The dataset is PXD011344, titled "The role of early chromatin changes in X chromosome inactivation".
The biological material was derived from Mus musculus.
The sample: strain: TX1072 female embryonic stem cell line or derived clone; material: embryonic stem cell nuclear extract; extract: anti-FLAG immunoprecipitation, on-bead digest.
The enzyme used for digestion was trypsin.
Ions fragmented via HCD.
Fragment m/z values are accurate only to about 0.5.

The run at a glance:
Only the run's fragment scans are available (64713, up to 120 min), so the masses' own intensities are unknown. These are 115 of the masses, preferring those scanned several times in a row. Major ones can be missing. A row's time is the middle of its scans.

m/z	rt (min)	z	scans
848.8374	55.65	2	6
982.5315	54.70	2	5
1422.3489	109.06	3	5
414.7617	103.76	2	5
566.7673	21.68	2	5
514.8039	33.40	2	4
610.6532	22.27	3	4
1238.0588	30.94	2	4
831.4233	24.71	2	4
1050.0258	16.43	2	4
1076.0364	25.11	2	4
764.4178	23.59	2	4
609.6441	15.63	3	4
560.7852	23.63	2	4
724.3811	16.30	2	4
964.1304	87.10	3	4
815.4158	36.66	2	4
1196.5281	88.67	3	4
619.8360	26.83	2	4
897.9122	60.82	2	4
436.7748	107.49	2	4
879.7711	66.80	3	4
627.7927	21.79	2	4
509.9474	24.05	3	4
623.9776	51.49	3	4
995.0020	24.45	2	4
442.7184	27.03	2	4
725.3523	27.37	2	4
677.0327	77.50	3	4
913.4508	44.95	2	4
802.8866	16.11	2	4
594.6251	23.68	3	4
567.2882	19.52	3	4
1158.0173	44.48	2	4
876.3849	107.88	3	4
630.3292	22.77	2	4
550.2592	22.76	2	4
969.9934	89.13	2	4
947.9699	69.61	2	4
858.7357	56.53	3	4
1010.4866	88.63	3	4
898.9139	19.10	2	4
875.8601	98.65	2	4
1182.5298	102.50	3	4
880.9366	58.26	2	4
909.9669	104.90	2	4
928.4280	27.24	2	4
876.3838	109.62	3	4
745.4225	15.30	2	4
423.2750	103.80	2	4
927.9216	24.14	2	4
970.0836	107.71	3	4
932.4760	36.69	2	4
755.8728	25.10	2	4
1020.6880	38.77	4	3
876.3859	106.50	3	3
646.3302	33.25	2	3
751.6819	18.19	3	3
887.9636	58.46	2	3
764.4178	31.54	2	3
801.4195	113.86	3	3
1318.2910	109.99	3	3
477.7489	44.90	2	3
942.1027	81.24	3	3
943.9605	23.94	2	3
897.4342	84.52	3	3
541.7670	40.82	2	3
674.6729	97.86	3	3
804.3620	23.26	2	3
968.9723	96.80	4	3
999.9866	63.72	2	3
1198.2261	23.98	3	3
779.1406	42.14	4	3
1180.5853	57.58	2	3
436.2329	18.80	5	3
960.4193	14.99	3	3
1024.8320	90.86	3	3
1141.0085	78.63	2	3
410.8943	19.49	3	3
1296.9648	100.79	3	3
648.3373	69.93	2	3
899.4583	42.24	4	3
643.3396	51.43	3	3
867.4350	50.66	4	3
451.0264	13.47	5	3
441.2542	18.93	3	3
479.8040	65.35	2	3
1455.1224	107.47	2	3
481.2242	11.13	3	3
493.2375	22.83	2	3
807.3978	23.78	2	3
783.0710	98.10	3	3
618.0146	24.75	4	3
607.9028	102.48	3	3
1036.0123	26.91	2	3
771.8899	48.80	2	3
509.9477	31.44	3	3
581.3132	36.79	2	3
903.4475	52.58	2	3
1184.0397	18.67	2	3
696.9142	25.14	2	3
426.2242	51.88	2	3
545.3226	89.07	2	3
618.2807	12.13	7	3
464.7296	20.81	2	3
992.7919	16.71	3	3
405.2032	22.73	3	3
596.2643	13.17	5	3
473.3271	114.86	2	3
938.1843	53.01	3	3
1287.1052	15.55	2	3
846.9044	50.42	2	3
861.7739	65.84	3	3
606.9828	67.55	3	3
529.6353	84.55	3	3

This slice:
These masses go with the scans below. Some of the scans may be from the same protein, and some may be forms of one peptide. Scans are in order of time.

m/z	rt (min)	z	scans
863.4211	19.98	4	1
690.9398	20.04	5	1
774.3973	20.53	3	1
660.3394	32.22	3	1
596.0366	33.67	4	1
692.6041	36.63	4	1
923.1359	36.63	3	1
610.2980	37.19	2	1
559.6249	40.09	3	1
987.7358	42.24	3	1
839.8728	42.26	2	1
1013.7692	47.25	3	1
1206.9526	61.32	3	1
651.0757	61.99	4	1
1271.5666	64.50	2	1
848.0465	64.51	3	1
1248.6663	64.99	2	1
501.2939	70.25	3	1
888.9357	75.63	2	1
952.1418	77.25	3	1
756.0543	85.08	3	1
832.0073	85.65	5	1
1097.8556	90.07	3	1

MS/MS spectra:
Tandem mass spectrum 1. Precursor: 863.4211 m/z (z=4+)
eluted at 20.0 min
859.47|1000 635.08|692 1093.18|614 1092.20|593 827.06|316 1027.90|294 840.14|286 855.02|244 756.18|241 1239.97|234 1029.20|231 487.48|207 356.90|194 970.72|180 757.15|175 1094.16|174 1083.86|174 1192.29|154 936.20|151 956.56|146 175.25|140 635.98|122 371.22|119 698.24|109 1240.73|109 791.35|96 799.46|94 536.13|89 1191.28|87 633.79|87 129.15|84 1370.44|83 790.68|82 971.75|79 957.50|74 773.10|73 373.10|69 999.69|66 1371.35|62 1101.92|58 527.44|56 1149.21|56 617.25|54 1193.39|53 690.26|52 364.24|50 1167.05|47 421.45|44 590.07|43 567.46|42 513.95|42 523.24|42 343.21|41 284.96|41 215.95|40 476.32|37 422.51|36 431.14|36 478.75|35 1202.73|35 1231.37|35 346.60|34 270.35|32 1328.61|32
Peak labels: 175.25 y1 +R, 371.22 y3 +PV, 527.44 y4 +R, 356.90 y6++ +QG, 513.95 y10++, 635.08 y12++ +NQ, 936.20 y18++, 1029.20 y20++ +GE, 1093.18 y21++ +Q, 1191.28 y23++ +PV, 1239.97 y24++ +P, 827.06 y24+++, 859.47 b7, 487.48 b8++ +N, 536.13 b9++ +P, 633.79 b11++ +PV, 698.24 b12++ +Q, 791.35 b14++ +GE, 970.72 b17++ +VME, 1092.20 b20++ +GAD, 1149.21 b21++ +N, 1370.44 b26++, 1027.90 b29+++ +QGR, 567.46 y5-NH3, 956.56 b8-NH3 or b27+++
Shortlist:
* ARRPQYSNPPVQGEVMEGADNQGAGEQGRPVR (prob. 0.99)

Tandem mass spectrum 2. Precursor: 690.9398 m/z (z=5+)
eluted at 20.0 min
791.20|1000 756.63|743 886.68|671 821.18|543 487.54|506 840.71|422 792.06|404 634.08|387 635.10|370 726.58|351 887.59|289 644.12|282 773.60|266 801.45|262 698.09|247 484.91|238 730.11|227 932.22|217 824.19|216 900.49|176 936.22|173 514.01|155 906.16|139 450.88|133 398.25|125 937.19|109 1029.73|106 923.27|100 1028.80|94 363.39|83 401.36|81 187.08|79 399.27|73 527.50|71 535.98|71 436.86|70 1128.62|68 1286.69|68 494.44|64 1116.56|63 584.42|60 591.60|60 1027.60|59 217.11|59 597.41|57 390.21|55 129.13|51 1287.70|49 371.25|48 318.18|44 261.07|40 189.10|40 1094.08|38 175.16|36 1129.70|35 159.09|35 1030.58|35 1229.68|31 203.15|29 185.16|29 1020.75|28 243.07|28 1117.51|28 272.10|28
The same neutral mass as scan 1, at another charge and at about the same time. The peaks in common include scan 1's b12++, b14++, y1, y3, y4, y10++, y18++ and y20++.
Peak labels: 175.16 y1 +R, 371.25 y3 +PV, 527.50 y4 +R, 514.01 y10++, 756.63 y15++, 821.18 y16++ +E, 886.68 y17++ +M, 936.22 y18++ +V, 1028.80 y20++ +GE, 487.54 b8++, 535.98 b9++ +P, 634.08 b11++ +PV, 698.09 b12++ +Q, 726.58 b13++ +G, 791.20 b14++ +E, 840.71 b15++ +V, 906.16 b16++ +M
Shortlist:
* ARRPQYSNPPVQGEVMEGADNQGAGEQGRPVR (prob. 0.99)

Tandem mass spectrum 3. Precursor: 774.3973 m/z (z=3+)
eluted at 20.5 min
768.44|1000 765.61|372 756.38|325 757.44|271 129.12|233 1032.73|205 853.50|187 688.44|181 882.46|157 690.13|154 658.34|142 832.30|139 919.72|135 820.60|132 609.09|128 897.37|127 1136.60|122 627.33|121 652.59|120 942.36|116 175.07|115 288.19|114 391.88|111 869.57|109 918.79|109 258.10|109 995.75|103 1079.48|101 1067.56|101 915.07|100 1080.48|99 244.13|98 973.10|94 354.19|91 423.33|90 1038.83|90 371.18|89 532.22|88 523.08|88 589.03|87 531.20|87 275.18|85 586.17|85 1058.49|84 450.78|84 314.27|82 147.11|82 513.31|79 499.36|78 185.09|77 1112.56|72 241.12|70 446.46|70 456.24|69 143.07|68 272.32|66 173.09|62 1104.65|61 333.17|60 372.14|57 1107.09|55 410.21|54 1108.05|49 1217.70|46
Peak labels: 147.11 y1 +K, 499.36 y4 +SQH, 627.33 y5 +K, 314.27 y5++, 869.57 y7 +EL, 918.79 y15++, 258.10 b2 +QE, 371.18 b3 +L, 129.12 y1-H2O, 241.12 b2-NH3, 354.19 b3-NH3, 456.24 a4, 768.44 prec-H2O+++
Shortlist:
* QELINQHMSQIEELKSQHK picked at isotope +1 (prob. 0.80)

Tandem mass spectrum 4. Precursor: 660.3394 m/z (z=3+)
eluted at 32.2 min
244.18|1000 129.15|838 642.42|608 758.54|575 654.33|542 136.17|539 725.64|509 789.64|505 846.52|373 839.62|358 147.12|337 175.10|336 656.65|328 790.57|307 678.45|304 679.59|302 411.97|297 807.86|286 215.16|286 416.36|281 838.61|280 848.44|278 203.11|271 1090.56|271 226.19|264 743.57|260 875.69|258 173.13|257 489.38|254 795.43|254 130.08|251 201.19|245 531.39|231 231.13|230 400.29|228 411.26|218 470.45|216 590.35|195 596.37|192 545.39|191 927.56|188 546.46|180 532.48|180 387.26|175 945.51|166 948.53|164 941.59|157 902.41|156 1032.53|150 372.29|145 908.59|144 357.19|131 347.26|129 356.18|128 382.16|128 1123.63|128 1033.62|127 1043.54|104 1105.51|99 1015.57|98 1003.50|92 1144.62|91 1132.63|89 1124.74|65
Peak labels: 147.12 y1 +K, 416.36 y3 +LR, 531.39 y4 +D, 743.57 y6 +VL, 846.52 y7 +C, 545.39 y10++ +GSV, 725.64 y14++, 789.64 y16++ +GA, 173.13 b2 +GD, 400.29 b4 +KV, 387.26 b9++, 129.15 y1-H2O, 382.16 b4-H2O, 372.29 y6++ or a4, 927.56 y8-H2O or b11-H2O, 945.51 y8 or b11, 1032.53 y9 or b12
Shortlist:
* GDKVGASASDGSVCVLDLRK picked at isotope +2 (prob. 0.90)

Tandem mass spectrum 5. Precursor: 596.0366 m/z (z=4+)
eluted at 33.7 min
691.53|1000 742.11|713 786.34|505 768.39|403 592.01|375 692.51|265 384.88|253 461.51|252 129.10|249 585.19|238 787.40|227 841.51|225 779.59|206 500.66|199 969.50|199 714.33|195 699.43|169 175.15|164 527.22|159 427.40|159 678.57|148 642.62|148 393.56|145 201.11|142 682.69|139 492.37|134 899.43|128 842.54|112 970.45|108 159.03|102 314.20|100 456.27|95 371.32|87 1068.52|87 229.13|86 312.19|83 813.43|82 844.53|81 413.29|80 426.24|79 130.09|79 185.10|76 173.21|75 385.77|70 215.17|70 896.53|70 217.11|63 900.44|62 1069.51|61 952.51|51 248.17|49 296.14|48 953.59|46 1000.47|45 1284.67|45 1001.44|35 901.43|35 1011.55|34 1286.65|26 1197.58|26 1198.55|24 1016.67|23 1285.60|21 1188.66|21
Peak labels: 175.15 y1 +R, 312.19 y2 +H, 426.24 y3 +N, 527.22 y4 +T, 841.51 y6 +QW, 969.50 y7 +Q, 1068.52 y8 +V, 1197.58 y9 +E, 1284.67 y10 +S, 691.53 y11++ +P, 461.51 y11+++, 742.11 y12++ +T, 456.27 b4, 585.19 b5 +E, 699.43 b6 +N, 786.34 b7 +S, 393.56 b7++, 899.43 b8 +I, 1000.47 b9 +T, 500.66 b9++, 952.51 y7-NH3, 768.39 b7-H2O, 129.10 a1, 642.62 y10++ or y16+++, 159.03 Imm-W, 787.40 b7 isotope, 842.54 y6 isotope, 900.44 b8 isotope, 970.45 y7 isotope, 1001.44 b9 isotope, 1069.51 y8 isotope, 1198.55 y9 isotope, 1285.60 y10 isotope
Shortlist:
* RPSDENSITPSEVQQWTNHR (prob. 0.99)

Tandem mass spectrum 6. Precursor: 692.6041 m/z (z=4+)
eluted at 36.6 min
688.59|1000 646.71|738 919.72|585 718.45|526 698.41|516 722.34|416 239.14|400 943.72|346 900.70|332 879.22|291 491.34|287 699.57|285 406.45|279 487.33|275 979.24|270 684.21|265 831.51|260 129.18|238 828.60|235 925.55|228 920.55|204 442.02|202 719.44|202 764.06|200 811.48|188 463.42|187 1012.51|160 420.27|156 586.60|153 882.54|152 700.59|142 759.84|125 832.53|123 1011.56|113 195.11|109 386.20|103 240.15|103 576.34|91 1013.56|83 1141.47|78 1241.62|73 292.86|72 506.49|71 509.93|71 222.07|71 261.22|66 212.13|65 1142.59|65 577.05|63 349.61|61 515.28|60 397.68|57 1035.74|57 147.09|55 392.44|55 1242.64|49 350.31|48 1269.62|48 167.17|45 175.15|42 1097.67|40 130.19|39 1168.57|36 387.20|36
Peak labels: 175.15 y1 +R, 420.27 y4 +GTS, 491.34 y5 +A, 718.45 y7 +NL, 831.51 y8 +L, 1097.67 y10 +EH, 1168.57 y11 +A, 1269.62 y12 +T, 764.06 y14++ +KE, 828.60 y15++ +E, 879.22 y16++ +T, 586.60 y16+++, 943.72 y17++ +E, 979.24 y18++ +A, 1035.74 y19++ +L, 487.33 b5, 292.86 b6++ +P, 698.41 b7 +N, 811.48 b8 +L, 406.45 b8++, 882.54 b9 +A, 442.02 b9++, 1011.56 b10 +E, 506.49 b10++, 1241.62 b12 +TE, 900.70 b17++, 646.71 b18+++ +H, 684.21 b19+++ +L, 722.34 b20+++ +N, 759.84 b21+++ +L, 129.18 a1, 699.57 b7 isotope, 719.44 y7 isotope, 832.53 y8 isotope, 1242.64 b12 isotope
Shortlist:
* RTASAPNLAETEKETAEHLNLAGTSR (prob. 0.99)

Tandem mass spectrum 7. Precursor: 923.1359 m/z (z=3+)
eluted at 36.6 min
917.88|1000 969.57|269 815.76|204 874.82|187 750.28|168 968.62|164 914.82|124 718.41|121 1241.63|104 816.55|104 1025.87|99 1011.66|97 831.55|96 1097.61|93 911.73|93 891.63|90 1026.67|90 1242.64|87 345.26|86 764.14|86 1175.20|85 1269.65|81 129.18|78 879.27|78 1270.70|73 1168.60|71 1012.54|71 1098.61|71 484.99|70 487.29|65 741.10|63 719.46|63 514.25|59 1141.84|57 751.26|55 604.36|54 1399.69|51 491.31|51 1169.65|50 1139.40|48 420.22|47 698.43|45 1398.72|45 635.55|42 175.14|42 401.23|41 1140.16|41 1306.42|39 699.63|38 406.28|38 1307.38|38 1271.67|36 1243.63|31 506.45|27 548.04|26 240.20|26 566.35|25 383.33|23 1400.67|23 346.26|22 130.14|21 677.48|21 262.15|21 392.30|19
Same neutral mass as scan 6, at another charge and at about the same time. Recurring here: that scan's y5, y7, y8, y10, y11, y12, y14++ and y16++.
Peak labels: 175.14 y1 +R, 262.15 y2 +S, 420.22 y4 +GT, 491.31 y5 +A, 604.36 y6 +L, 718.41 y7 +N, 831.55 y8 +L, 968.62 y9 +H, 484.99 y9++, 1097.61 y10 +E, 1168.60 y11 +A, 1269.65 y12 +T, 635.55 y12++, 1398.72 y13 +E, 764.14 y14++ +K, 879.27 y16++ +TE, 1306.42 y25++, 487.29 b5, 698.43 b7 +PN, 406.28 b8++ +L, 1011.66 b10 +AE, 506.45 b10++, 1241.63 b12 +TE, 750.28 b14++ +KE, 1025.87 b19++, 345.26 y3-H2O, 240.20 b2-H2O, 566.35 b6-H2O, 891.63 b17-H2O++, 129.18 a1, 719.46 y7 isotope, 1012.54 b10 isotope, 1098.61 y10 isotope, 1169.65 y11 isotope, 1242.64 b12 isotope, 1270.70 y12 isotope
Shortlist:
* RTASAPNLAETEKETAEHLNLAGTSR (prob. 0.99)

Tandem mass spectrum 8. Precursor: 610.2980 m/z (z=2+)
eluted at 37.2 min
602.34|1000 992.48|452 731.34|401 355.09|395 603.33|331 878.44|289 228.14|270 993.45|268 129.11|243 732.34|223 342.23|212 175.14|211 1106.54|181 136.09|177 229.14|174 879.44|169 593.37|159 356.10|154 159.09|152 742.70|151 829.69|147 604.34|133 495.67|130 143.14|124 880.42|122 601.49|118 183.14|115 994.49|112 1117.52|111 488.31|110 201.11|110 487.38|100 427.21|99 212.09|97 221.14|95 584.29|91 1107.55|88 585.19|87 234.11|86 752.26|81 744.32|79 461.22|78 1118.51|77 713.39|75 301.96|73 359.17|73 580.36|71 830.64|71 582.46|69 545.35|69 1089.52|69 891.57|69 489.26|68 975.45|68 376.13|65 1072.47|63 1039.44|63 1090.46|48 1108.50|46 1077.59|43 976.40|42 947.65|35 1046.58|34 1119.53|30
Peak labels: 175.14 y1 +R, 602.34 y5, 731.34 y6 +E, 878.44 y7 +F, 992.48 y8 +N, 1106.54 y9 +N, 228.14 b2 +IN, 342.23 b3 +N, 489.26 b4 +F, 584.29 y5-H2O, 713.39 y6-H2O, 975.45 y8-NH3, 1089.52 y9-NH3, 461.22 a4, 601.49 prec-H2O++, 603.33 y5 isotope, 732.34 y6 isotope, 879.44 y7 isotope, 976.40 y8-NH3 isotope, 993.45 y8 isotope, 1090.46 y9-NH3 isotope, 1107.55 y9 isotope
Shortlist:
* INNFEPNCLR (prob. 0.99)

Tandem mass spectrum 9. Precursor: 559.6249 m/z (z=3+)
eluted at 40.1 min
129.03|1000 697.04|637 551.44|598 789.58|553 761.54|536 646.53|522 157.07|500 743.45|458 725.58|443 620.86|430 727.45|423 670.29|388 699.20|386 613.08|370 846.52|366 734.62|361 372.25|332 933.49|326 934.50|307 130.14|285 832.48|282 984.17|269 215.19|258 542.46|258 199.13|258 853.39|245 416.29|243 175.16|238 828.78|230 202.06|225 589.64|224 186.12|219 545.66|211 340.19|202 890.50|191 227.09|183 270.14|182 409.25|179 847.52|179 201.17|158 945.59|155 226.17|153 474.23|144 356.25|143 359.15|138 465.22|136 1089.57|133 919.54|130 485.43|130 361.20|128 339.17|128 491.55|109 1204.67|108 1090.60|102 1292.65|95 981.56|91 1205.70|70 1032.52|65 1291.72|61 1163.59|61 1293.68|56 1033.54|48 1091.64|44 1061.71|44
Peak labels: 416.29 y3 +LRK, 743.45 y6 +VLD, 372.25 y6++, 846.52 y7 +C, 945.59 y8 +V, 1032.52 y9 +S, 1089.57 y10 +G, 545.66 y10++, 1204.67 y11 +D, 1291.72 y12 +S, 646.53 y12++, 725.58 y14++ +SA, 789.58 y16++ +GA, 157.07 b2 +VG, 129.03 a2 or y1-H2O, 847.52 y7 isotope, 1090.60 y10 isotope, 1205.70 y11 isotope
Shortlist:
* VGASASDGSVCVLDLRK (prob. 0.99)

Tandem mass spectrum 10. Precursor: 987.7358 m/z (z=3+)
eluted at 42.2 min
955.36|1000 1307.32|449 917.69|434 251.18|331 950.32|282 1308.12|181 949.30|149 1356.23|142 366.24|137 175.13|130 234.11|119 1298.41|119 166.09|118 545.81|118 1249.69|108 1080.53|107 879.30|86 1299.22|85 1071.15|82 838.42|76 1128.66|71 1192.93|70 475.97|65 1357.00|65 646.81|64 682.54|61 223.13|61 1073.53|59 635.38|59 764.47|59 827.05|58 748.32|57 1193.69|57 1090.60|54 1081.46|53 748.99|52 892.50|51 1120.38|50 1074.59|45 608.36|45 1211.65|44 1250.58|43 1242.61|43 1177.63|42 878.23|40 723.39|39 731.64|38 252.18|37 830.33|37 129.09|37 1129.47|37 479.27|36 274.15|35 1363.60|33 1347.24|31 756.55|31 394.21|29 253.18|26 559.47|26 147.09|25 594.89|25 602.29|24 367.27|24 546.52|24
Peak labels: 147.09 y1 +K, 234.11 y2 +S, 635.38 y6, 764.47 y7 +E, 1177.63 y22++, 1356.23 y25++ +DLE, 251.18 b2 +IH, 366.24 b3 +D, 479.27 b4 +L, 608.36 b5 +E, 723.39 b6 +D, 838.42 b7 +D, 1080.53 b9 +LE, 1211.65 b10 +M, 129.09 y1-H2O, 545.81 y11-H3PO4++, 646.81 y13-H3PO4++, 1363.60 y14-H3PO4, 682.54 y14-H3PO4++, 827.05 y17-H3PO4++, 892.50 y18-H3PO4++, 1071.15 y21-H3PO4++, 1128.66 y22-H3PO4++, 1249.69 y24-H3PO4++, 1307.32 y25-H3PO4++, 917.69 y26-H3PO4+++, 223.13 a2, 950.32 y26+++ or y9, 1298.41 y24++ or b11, 955.36 prec-H3PO4+++, 367.27 b3 isotope, 1081.46 b9 isotope
Shortlist:
* IHDLEDDLEMSSDASDAS(+79.97)GEEGSRTSK (prob. 0.95)

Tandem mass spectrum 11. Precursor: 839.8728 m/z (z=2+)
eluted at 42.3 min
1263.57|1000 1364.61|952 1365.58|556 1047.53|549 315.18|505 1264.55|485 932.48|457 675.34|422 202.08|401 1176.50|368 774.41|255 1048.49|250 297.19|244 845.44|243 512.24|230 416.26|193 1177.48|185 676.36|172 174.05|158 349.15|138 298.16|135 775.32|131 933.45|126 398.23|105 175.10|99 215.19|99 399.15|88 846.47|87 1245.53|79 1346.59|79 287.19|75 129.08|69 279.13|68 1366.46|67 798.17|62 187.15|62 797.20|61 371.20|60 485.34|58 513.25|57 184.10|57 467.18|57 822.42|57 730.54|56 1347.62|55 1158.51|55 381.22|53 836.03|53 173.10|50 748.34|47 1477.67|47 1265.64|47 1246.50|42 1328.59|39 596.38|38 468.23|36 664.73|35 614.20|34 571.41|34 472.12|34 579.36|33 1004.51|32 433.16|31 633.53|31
Peak labels: 349.15 y3 +CAR, 512.24 y4 +Y, 675.34 y5 +Y, 774.41 y6 +V, 845.44 y7 +A, 932.48 y8 +S, 1047.53 y9 +D, 1176.50 y10 +E, 1263.57 y11 +S, 1364.61 y12 +T, 1477.67 y13 +L, 202.08 b2 +NS, 315.18 b3 +L, 416.26 b4 +T, 1004.51 b10, 1158.51 y10-H2O, 1245.53 y11-H2O, 1346.59 y12-H2O, 184.10 b2-H2O, 297.19 b3-H2O, 398.23 b4-H2O, 485.34 b5-H2O, 614.20 b6-H2O, 174.05 a2, 287.19 a3, 513.25 y4 isotope, 676.36 y5 isotope, 775.32 y6 isotope, 846.47 y7 isotope, 933.45 y8 isotope, 1048.49 y9 isotope, 1177.48 y10 isotope, 1264.55 y11 isotope, 1365.58 y12 isotope
Shortlist:
* NSLTSEDSAVYYCAR (prob. 0.99)

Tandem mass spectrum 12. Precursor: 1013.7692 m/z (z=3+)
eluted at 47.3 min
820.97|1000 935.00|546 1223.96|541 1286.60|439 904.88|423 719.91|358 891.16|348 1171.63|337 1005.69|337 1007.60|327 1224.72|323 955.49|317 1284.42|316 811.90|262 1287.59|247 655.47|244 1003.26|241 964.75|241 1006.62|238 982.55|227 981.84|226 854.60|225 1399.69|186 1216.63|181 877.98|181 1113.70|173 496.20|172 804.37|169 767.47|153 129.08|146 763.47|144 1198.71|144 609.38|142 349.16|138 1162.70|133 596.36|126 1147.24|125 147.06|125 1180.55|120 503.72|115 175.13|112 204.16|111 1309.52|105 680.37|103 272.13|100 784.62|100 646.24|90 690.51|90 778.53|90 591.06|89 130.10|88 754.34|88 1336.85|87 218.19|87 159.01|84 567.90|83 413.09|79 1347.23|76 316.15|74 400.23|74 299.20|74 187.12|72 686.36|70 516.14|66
Peak labels: 147.06 y1 +K, 218.19 y2 +A, 349.16 y3 +M, 175.13 y3++, 496.20 y4 +F, 609.38 y5 +L, 680.37 y6 +A, 767.47 y7 +S, 854.60 y8 +S, 955.49 y9 +T, 1171.63 y11 +SE, 1286.60 y12 +D, 1399.69 y13 +I, 400.23 b3 +RKD, 804.37 b7, 891.16 b8 +S, 503.72 b9++ +D, 591.06 b11++ +SS, 1309.52 b12 +E, 655.47 b12++, 719.91 b13++ +E, 763.47 b14++ +S, 820.97 b15++ +D, 935.00 b17++ +ID, 754.34 b14-H2O++, 811.90 b15-H2O++, 129.08 a1 or y1-H2O, 1180.55 b11 or b22++, 1287.59 y12 isotope
Shortlist:
* RKDSSDDSDSSEESDIDSETSSALFMAK (prob. 0.99)

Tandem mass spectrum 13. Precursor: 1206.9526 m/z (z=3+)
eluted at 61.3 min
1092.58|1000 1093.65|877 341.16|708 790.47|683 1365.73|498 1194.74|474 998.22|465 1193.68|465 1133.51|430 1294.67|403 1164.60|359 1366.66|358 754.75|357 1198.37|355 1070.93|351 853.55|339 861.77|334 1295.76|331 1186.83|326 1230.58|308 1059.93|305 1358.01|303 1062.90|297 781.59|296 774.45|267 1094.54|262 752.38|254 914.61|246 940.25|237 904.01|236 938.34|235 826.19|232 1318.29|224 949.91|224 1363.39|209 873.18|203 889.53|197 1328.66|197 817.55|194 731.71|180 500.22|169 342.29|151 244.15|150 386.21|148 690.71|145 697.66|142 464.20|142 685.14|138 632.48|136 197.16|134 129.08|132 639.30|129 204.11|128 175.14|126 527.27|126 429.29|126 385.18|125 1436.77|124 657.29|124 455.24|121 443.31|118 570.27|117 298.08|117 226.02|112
Peak labels: 244.15 y2 +PK, 341.16 y3 +P, 455.24 y4 +N, 853.55 y8, 1092.58 y11 +PAA, 1193.68 y12 +T, 1294.67 y13 +T, 1365.73 y14 +A, 1436.77 y15 +A, 949.91 y20++, 1198.37 y27++, 570.27 b5, 790.47 b17++, 826.19 b18++ +A, 861.77 b19++ +A, 998.22 b22++ +TAT, 129.08 y1-H2O, 1093.65 y11 isotope
Shortlist:
* EKLAQQQANAAAAAAAAAATATSTAATTPAAAAQQNPPK (prob. 0.99)

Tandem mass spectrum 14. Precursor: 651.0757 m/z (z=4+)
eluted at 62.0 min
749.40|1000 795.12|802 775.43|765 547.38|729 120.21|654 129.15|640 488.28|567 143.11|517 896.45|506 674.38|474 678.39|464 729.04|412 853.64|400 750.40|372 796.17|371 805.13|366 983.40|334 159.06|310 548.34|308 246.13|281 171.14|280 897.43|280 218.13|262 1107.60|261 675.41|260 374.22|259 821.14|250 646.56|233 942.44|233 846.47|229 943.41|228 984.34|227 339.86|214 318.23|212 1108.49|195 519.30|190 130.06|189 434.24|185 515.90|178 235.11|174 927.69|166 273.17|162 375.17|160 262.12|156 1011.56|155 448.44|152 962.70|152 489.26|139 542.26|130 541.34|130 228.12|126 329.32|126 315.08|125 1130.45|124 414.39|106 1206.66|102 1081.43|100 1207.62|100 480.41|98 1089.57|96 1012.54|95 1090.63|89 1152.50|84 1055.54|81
Peak labels: 246.13 y2 +AR, 374.22 y3 +Q, 488.28 y4 +N, 674.38 y5 +W, 775.43 y6 +T, 846.47 y7 +A, 1107.60 y9 +NF, 1206.66 y10 +V, 853.64 y15++, 962.70 y17++ +AF, 434.24 b3 +RYN, 547.38 b4 +I, 678.39 b5 +M, 339.86 b5++, 749.40 b6 +A, 896.45 b7 +F, 1081.43 b9 +NA, 541.34 b9++, 1152.50 b10 +A, 805.13 b14++, 228.12 y2-H2O, 1089.57 y9-H2O, 129.15 a1, 519.30 a4, 120.21 Imm-F, 159.06 Imm-W, 489.26 y4 isotope, 548.34 b4 isotope, 675.41 y5 isotope, 750.40 b6 isotope, 897.43 b7 isotope, 1108.49 y9 isotope
Shortlist:
* RYNIMAFNAADKVNFATWNQAR (prob. 0.99)

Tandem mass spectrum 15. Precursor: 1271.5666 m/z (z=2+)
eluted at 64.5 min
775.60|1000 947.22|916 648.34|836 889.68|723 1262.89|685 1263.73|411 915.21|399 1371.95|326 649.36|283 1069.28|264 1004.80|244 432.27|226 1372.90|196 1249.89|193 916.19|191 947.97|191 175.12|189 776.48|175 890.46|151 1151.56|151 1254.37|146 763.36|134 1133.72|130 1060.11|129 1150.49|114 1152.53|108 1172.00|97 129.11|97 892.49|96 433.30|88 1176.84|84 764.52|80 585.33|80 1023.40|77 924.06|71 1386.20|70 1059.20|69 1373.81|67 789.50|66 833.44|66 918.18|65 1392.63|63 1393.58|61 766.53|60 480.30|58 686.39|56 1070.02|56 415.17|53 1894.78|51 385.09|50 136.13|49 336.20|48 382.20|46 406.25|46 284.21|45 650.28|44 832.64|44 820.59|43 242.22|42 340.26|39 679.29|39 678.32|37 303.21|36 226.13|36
Peak labels: 175.12 y1 +R, 432.27 y4 +GTV, 648.34 y6 +SE, 763.36 y7 +D, 892.49 y8 +E, 1023.40 y9 +M, 1151.56 y10 +Q, 775.60 y13++ +RLE, 889.68 y15++ +LD, 947.22 y16++ +D, 1004.80 y17++ +D, 1069.28 y18++ +E, 1133.72 y19++ +E, 406.25 b3 +LYE, 650.28 b5 +ED, 1894.78 b15, 947.97 b15++, 415.17 y4-NH3, 766.53 y13-H2O++, 1060.11 y18-H2O++, 1262.89 prec-H2O++, 136.13 Imm-Y, 433.30 y4 isotope, 649.36 y6 isotope, 764.52 y7 isotope, 1152.53 y10 isotope
Shortlist:
* LYEEDDLDRLEQMEDSEGTVR (prob. 0.99)

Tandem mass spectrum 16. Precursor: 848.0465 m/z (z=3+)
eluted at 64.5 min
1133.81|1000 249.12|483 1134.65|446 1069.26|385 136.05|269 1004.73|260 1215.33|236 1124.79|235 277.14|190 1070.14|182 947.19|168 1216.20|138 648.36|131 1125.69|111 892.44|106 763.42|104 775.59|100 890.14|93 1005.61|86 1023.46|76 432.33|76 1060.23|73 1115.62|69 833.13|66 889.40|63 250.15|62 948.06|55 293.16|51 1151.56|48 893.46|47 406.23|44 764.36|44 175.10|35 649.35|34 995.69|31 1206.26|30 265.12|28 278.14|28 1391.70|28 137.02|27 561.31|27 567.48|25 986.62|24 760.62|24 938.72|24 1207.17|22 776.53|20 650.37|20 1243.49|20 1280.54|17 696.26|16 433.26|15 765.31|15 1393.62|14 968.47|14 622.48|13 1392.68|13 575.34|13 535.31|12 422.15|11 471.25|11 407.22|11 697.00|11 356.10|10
The same neutral mass as scan 15, at another charge and at about the same time. Shared peaks include that scan's y9, y10, y13++, y15++, y16++, y17++, y18++ and y19++.
Peak labels: 175.10 y1 +R, 432.33 y4 +GTV, 561.31 y5 +E, 648.36 y6 +S, 763.42 y7 +D, 892.44 y8 +E, 1023.46 y9 +M, 1151.56 y10 +Q, 1280.54 y11 +E, 1393.62 y12 +L, 775.59 y13++ +R, 833.13 y14++ +D, 889.40 y15++ +L, 947.19 y16++ +D, 1004.73 y17++ +D, 1069.26 y18++ +E, 1133.81 y19++ +E, 1215.33 y20++ +Y, 277.14 b2 +LY, 406.23 b3 +E, 535.31 b4 +E, 1391.70 b11, 760.62 b12++ +Q, 567.48 y10-H2O++, 1124.79 y19-H2O++, 249.12 a2, 136.05 Imm-Y, 407.22 b3 isotope, 433.26 y4 isotope, 649.35 y6 isotope, 764.36 y7 isotope, 893.46 y8 isotope, 1392.68 b11 isotope
Shortlist:
* LYEEDDLDRLEQMEDSEGTVR (prob. 0.99)

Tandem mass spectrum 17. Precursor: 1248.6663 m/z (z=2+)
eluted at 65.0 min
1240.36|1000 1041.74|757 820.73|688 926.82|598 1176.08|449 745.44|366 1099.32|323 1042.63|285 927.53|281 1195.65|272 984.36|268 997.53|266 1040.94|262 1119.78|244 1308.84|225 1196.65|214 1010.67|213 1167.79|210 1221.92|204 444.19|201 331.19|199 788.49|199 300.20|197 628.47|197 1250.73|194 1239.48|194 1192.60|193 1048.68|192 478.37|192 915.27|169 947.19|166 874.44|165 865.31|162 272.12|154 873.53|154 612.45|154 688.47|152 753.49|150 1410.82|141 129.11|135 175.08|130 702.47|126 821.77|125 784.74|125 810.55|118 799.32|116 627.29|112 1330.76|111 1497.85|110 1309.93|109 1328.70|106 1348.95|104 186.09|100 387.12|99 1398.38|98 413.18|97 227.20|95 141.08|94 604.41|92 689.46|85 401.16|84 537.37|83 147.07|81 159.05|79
Peak labels: 147.07 y1 +K, 331.19 y3 +AL, 478.37 y4 +F, 688.47 y6 +PI, 745.44 y7 +G, 873.53 y8 +K, 1010.67 y9 +H, 1195.65 y11 +GQ, 1308.84 y12 +L, 784.74 y15++ +AST, 926.82 y18++ +GNL, 1048.68 y20++ +ED, 1099.32 y21++ +T, 300.20 b2 +IW, 401.16 b3 +T, 1176.08 b22++, 129.11 y1-H2O, 627.29 b5-H2O, 799.32 b7-NH3, 272.12 a2, 159.05 Imm-W, 689.46 y6 isotope, 1196.65 y11 isotope, 1309.93 y12 isotope
Shortlist:
* IWTEDGNLASTLGQHKGPIFALK (prob. 0.99)

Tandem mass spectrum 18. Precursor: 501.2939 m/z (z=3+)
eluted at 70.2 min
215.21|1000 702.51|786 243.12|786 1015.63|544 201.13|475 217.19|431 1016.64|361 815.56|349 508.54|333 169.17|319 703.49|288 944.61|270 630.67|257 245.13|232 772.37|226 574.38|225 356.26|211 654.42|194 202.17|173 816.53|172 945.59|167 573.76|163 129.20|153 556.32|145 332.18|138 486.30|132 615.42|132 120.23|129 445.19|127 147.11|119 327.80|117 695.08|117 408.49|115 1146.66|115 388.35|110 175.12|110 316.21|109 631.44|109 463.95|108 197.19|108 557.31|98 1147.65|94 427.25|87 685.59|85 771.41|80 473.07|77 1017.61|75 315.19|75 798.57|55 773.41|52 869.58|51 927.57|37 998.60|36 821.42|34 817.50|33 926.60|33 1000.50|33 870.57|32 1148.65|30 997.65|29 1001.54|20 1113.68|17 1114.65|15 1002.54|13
Peak labels: 147.11 y1 +K, 388.35 y3 +KL, 615.42 y5 +NL, 702.51 y6 +S, 815.56 y7 +I, 408.49 y7++, 944.61 y8 +E, 473.07 y8++, 1015.63 y9 +A, 508.54 y9++, 1146.66 y10 +M, 573.76 y10++, 630.67 y11++ +L, 695.08 y12++ +E, 243.12 b2 +LE, 356.26 b3 +L, 1001.54 b9, 1114.65 b10 +L, 129.20 y1-H2O, 798.57 y7-NH3, 926.60 y8-H2O, 927.57 y8-NH3, 997.65 y9-H2O, 998.60 y9-NH3, 869.58 b8-H2O, 215.21 a2, 463.95 y12+++ or y8-H2O++, 703.49 y6 isotope, 816.53 y7 isotope, 870.57 b8-H2O isotope, 945.59 y8 isotope, 1002.54 b9 isotope, 1016.64 y9 isotope, 1147.65 y10 isotope
Shortlist:
* LELMAEISNLKLK (prob. 0.99)

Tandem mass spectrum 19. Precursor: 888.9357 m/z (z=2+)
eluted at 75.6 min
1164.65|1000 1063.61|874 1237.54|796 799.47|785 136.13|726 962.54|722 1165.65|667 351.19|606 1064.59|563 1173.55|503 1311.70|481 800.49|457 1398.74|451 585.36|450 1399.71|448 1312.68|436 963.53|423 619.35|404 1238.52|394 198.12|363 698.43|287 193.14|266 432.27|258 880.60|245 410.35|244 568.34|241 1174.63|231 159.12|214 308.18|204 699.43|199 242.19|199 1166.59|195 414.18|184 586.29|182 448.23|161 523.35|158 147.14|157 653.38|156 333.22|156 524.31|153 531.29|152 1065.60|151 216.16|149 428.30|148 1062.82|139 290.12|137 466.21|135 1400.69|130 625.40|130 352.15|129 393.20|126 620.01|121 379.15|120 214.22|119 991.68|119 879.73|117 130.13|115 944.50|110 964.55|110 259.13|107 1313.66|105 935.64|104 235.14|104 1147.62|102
Peak labels: 147.14 y1 +K, 432.27 y3 +WV, 531.29 y4 +V, 1398.74 y11, 216.16 b3 +ASG, 379.15 b4 +Y, 130.13 y1-NH3, 414.18 y3-H2O, 198.12 b3-H2O, 351.19 a4, 448.23 a5, 136.13 Imm-Y, 1399.71 y11 isotope
Shortlist:
* ASGYPFTDYIMVWVK (prob. 0.75)

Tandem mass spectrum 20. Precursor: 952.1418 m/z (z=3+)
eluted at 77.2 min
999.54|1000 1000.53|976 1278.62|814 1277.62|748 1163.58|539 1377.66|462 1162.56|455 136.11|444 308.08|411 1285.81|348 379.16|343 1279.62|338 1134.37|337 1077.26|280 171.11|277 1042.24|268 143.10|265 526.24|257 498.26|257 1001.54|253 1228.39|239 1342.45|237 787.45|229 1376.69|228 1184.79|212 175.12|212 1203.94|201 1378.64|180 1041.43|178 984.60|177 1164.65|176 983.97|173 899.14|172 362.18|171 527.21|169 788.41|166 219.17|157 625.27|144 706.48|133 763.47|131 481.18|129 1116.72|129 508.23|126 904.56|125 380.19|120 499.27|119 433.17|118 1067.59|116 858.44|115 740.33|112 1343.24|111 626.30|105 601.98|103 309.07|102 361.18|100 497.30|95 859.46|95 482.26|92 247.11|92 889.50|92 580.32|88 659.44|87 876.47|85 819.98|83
Peak labels: 175.12 y1 +R, 308.08 y5++, 858.44 y7 +EN, 763.47 y13++, 819.98 y14++ +L, 899.14 y16++ +SA, 983.97 y18++ +GI, 1041.43 y19++ +D, 1077.26 y20++ +A, 1134.37 y21++ +N, 1184.79 y22++ +T, 1228.39 y23++ +S, 1285.81 y24++ +D, 1342.45 y25++ +L, 171.11 b2 +AV, 143.10 a2
Shortlist:
* AVLDSTNADGISALHQACIDENLEVVR picked at isotope +1 (prob. 0.98)

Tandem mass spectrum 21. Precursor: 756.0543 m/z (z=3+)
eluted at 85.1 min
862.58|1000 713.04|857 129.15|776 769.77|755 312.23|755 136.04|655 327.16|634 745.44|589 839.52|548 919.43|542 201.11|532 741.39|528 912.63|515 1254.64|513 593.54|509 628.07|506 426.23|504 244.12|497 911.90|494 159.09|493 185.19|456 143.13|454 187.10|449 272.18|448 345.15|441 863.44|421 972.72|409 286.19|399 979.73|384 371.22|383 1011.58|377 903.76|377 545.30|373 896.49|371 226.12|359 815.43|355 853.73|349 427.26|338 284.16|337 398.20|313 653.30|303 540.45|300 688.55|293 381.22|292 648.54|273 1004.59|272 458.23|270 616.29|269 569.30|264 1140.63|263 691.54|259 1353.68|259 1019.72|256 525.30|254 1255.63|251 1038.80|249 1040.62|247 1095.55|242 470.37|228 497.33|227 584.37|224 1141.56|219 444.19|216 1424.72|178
Peak labels: 312.23 y2 +HR, 427.26 y3 +D, 540.45 y4 +L, 653.30 y5 +I, 839.52 y7 +VS, 896.49 y8 +G, 1011.58 y9 +D, 1140.63 y10 +E, 381.22 y10+++, 1254.64 y11 +N, 628.07 y11++, 1353.68 y12 +V, 1424.72 y13 +A, 713.04 y13++, 769.77 y14++ +I, 862.58 y15++ +W, 244.12 b2 +EN, 345.15 b3 +T, 444.19 b4 +V, 226.12 b2-H2O, 426.23 b4-H2O, 525.30 b5-H2O, 327.16 b3-H2O or y5++, 159.09 Imm-W, 1141.56 y10 isotope
Shortlist:
* ENTVVWIAVNEDGVSILDHR (prob. 0.99)

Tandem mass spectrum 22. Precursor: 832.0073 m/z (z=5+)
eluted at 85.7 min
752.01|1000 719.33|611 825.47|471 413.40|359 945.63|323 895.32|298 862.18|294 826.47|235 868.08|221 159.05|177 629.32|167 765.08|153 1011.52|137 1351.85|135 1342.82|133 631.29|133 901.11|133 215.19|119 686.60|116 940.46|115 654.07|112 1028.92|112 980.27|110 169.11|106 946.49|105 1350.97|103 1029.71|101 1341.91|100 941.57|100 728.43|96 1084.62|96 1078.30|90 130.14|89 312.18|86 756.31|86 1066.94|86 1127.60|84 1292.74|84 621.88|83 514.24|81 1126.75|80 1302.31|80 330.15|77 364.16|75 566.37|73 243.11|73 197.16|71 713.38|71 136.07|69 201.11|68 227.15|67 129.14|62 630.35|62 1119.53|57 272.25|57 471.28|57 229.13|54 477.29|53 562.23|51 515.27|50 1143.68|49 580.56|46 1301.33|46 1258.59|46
Peak labels: 272.25 y2 +PR, 514.24 y4 +QN, 629.32 y5 +D, 728.43 y6 +V, 825.47 y7 +P, 413.40 y7++, 940.46 y8 +D, 1126.75 y9 +W, 227.15 b2 +LL, 477.29 b4 +LH, 719.33 b6 +LE, 1301.33 b21++, 868.08 b21+++, 1350.97 b22++ +V, 901.11 b22+++, 1341.91 b22-H2O++, 312.18 a3, 136.07 Imm-Y, 159.05 Imm-W, 630.35 y5 isotope, 826.47 y7 isotope
Shortlist:
* LLLHLEELQMEHDIRHYDLDSVPMTWDPVDQNPR picked at isotope +1 (prob. 0.90)

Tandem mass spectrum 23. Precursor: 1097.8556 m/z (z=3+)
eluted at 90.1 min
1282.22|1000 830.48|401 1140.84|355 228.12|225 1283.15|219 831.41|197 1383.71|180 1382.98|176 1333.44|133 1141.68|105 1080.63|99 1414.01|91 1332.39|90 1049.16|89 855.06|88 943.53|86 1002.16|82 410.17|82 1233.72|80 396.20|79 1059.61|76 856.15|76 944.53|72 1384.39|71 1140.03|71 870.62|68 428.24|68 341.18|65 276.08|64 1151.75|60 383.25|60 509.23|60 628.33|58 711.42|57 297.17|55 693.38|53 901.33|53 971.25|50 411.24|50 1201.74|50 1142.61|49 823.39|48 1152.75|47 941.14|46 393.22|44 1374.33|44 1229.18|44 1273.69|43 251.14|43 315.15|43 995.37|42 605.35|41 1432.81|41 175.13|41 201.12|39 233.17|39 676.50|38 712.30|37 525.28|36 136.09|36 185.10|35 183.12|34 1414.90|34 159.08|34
Peak labels: 175.13 y1 +R, 276.08 y2 +T, 605.35 y5 +SLE, 830.48 y7 +PQ, 943.53 y8 +L, 1080.63 y9 +H, 1002.16 y17++, 1059.61 y18++ +D, 1233.72 y21++ +YNA, 1282.22 y22++ +P, 855.06 y22+++, 1332.39 y23++ +T, 1382.98 y24++ +T, 1432.81 y25++ +V, 228.12 b2 +LN, 341.18 b3 +L, 428.24 b4 +S, 628.33 b6 +VT, 410.17 b4-H2O, 136.09 Imm-Y, 831.41 y7 isotope
Shortlist:
* LNLSVTTPYNADFDGDEMN(+0.98)LHLPQSLETR (prob. 0.75)
* LNLSVTTPYN(+0.98)ADFDGDEMNLHLPQSLETR (prob. 0.05)
Same sequence; the site is what is uncertain.

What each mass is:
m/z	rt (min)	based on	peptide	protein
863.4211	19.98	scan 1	ARRPQYSNPPVQGEVMEGADNQGAGEQGRPVR	Ybx1
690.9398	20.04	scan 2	ARRPQYSNPPVQGEVMEGADNQGAGEQGRPVR	Ybx1
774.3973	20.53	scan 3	QELINQHMSQIEELKSQHK picked at isotope +1 (uncertain)	Akap9, if the peptide is right
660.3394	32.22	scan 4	GDKVGASASDGSVCVLDLRK picked at isotope +2	Tbl1x (or a close relative)
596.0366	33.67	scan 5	RPSDENSITPSEVQQWTNHR	Ppfibp1
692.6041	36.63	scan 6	RTASAPNLAETEKETAEHLNLAGTSR	Ppfibp1
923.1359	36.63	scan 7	RTASAPNLAETEKETAEHLNLAGTSR	Ppfibp1
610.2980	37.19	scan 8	INNFEPNCLR	Ppfibp1
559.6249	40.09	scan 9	VGASASDGSVCVLDLRK	Tbl1x (or a close relative)
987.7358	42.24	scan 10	IHDLEDDLEMSSDASDAS(+79.97)GEEGSRTSK	Gtf2f1
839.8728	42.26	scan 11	NSLTSEDSAVYYCAR	Anti-lox-1 15C4 heavy chain (A0A097PUG1)
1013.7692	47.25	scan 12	RKDSSDDSDSSEESDIDSETSSALFMAK	Gtf2f1
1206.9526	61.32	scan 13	EKLAQQQANAAAAAAAAAATATSTAATTPAAAAQQNPPK	Tbl1x
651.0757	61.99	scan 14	RYNIMAFNAADKVNFATWNQAR	Gtf2f1
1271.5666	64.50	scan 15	LYEEDDLDRLEQMEDSEGTVR	Ppfibp1
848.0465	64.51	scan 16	LYEEDDLDRLEQMEDSEGTVR	Ppfibp1
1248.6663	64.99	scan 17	IWTEDGNLASTLGQHKGPIFALK	Tbl1x
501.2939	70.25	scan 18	LELMAEISNLKLK	Ppfibp1
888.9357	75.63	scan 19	ASGYPFTDYIMVWVK (uncertain)	Anti-lox-1 15C4 heavy chain (A0A097PUG1), if the peptide is right
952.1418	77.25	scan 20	AVLDSTNADGISALHQACIDENLEVVR picked at isotope +1	Ppp1r12c
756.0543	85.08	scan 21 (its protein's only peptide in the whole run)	ENTVVWIAVNEDGVSILDHR	Plekhh1 (rests on one peptide)
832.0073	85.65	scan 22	LLLHLEELQMEHDIRHYDLDSVPMTWDPVDQNPR picked at isotope +1	Mov10
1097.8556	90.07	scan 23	LNLSVTTPYNADFDGDEMN(+0.98)LHLPQSLETR (uncertain)	Polr2a, if the peptide is right

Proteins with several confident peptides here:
- Scans 4, 9, 13 and 17: 4 peptides of F-box-like/WD repeat-containing protein TBL1X (Tbl1x, Q9QXE7). These scans cover residues 101-139, 264-286 and 508-527 of its 527 residues. 2 of the peptides could also come from a close relative.
- Scans 5, 6, 7, 8, 15, 16 and 18: 5 peptides of Liprin-beta-1 (Ppfibp1, Q8C8U0). These scans cover residues 170-182, 497-522, 740-749, 751-770 and 908-928 of its 969 residues.
- Scans 10, 12 and 14: 3 peptides of General transcription factor IIF subunit 1 (Gtf2f1, Q3THK3). These scans cover residues 25-46, 207-233 and 338-365 of its 508 residues.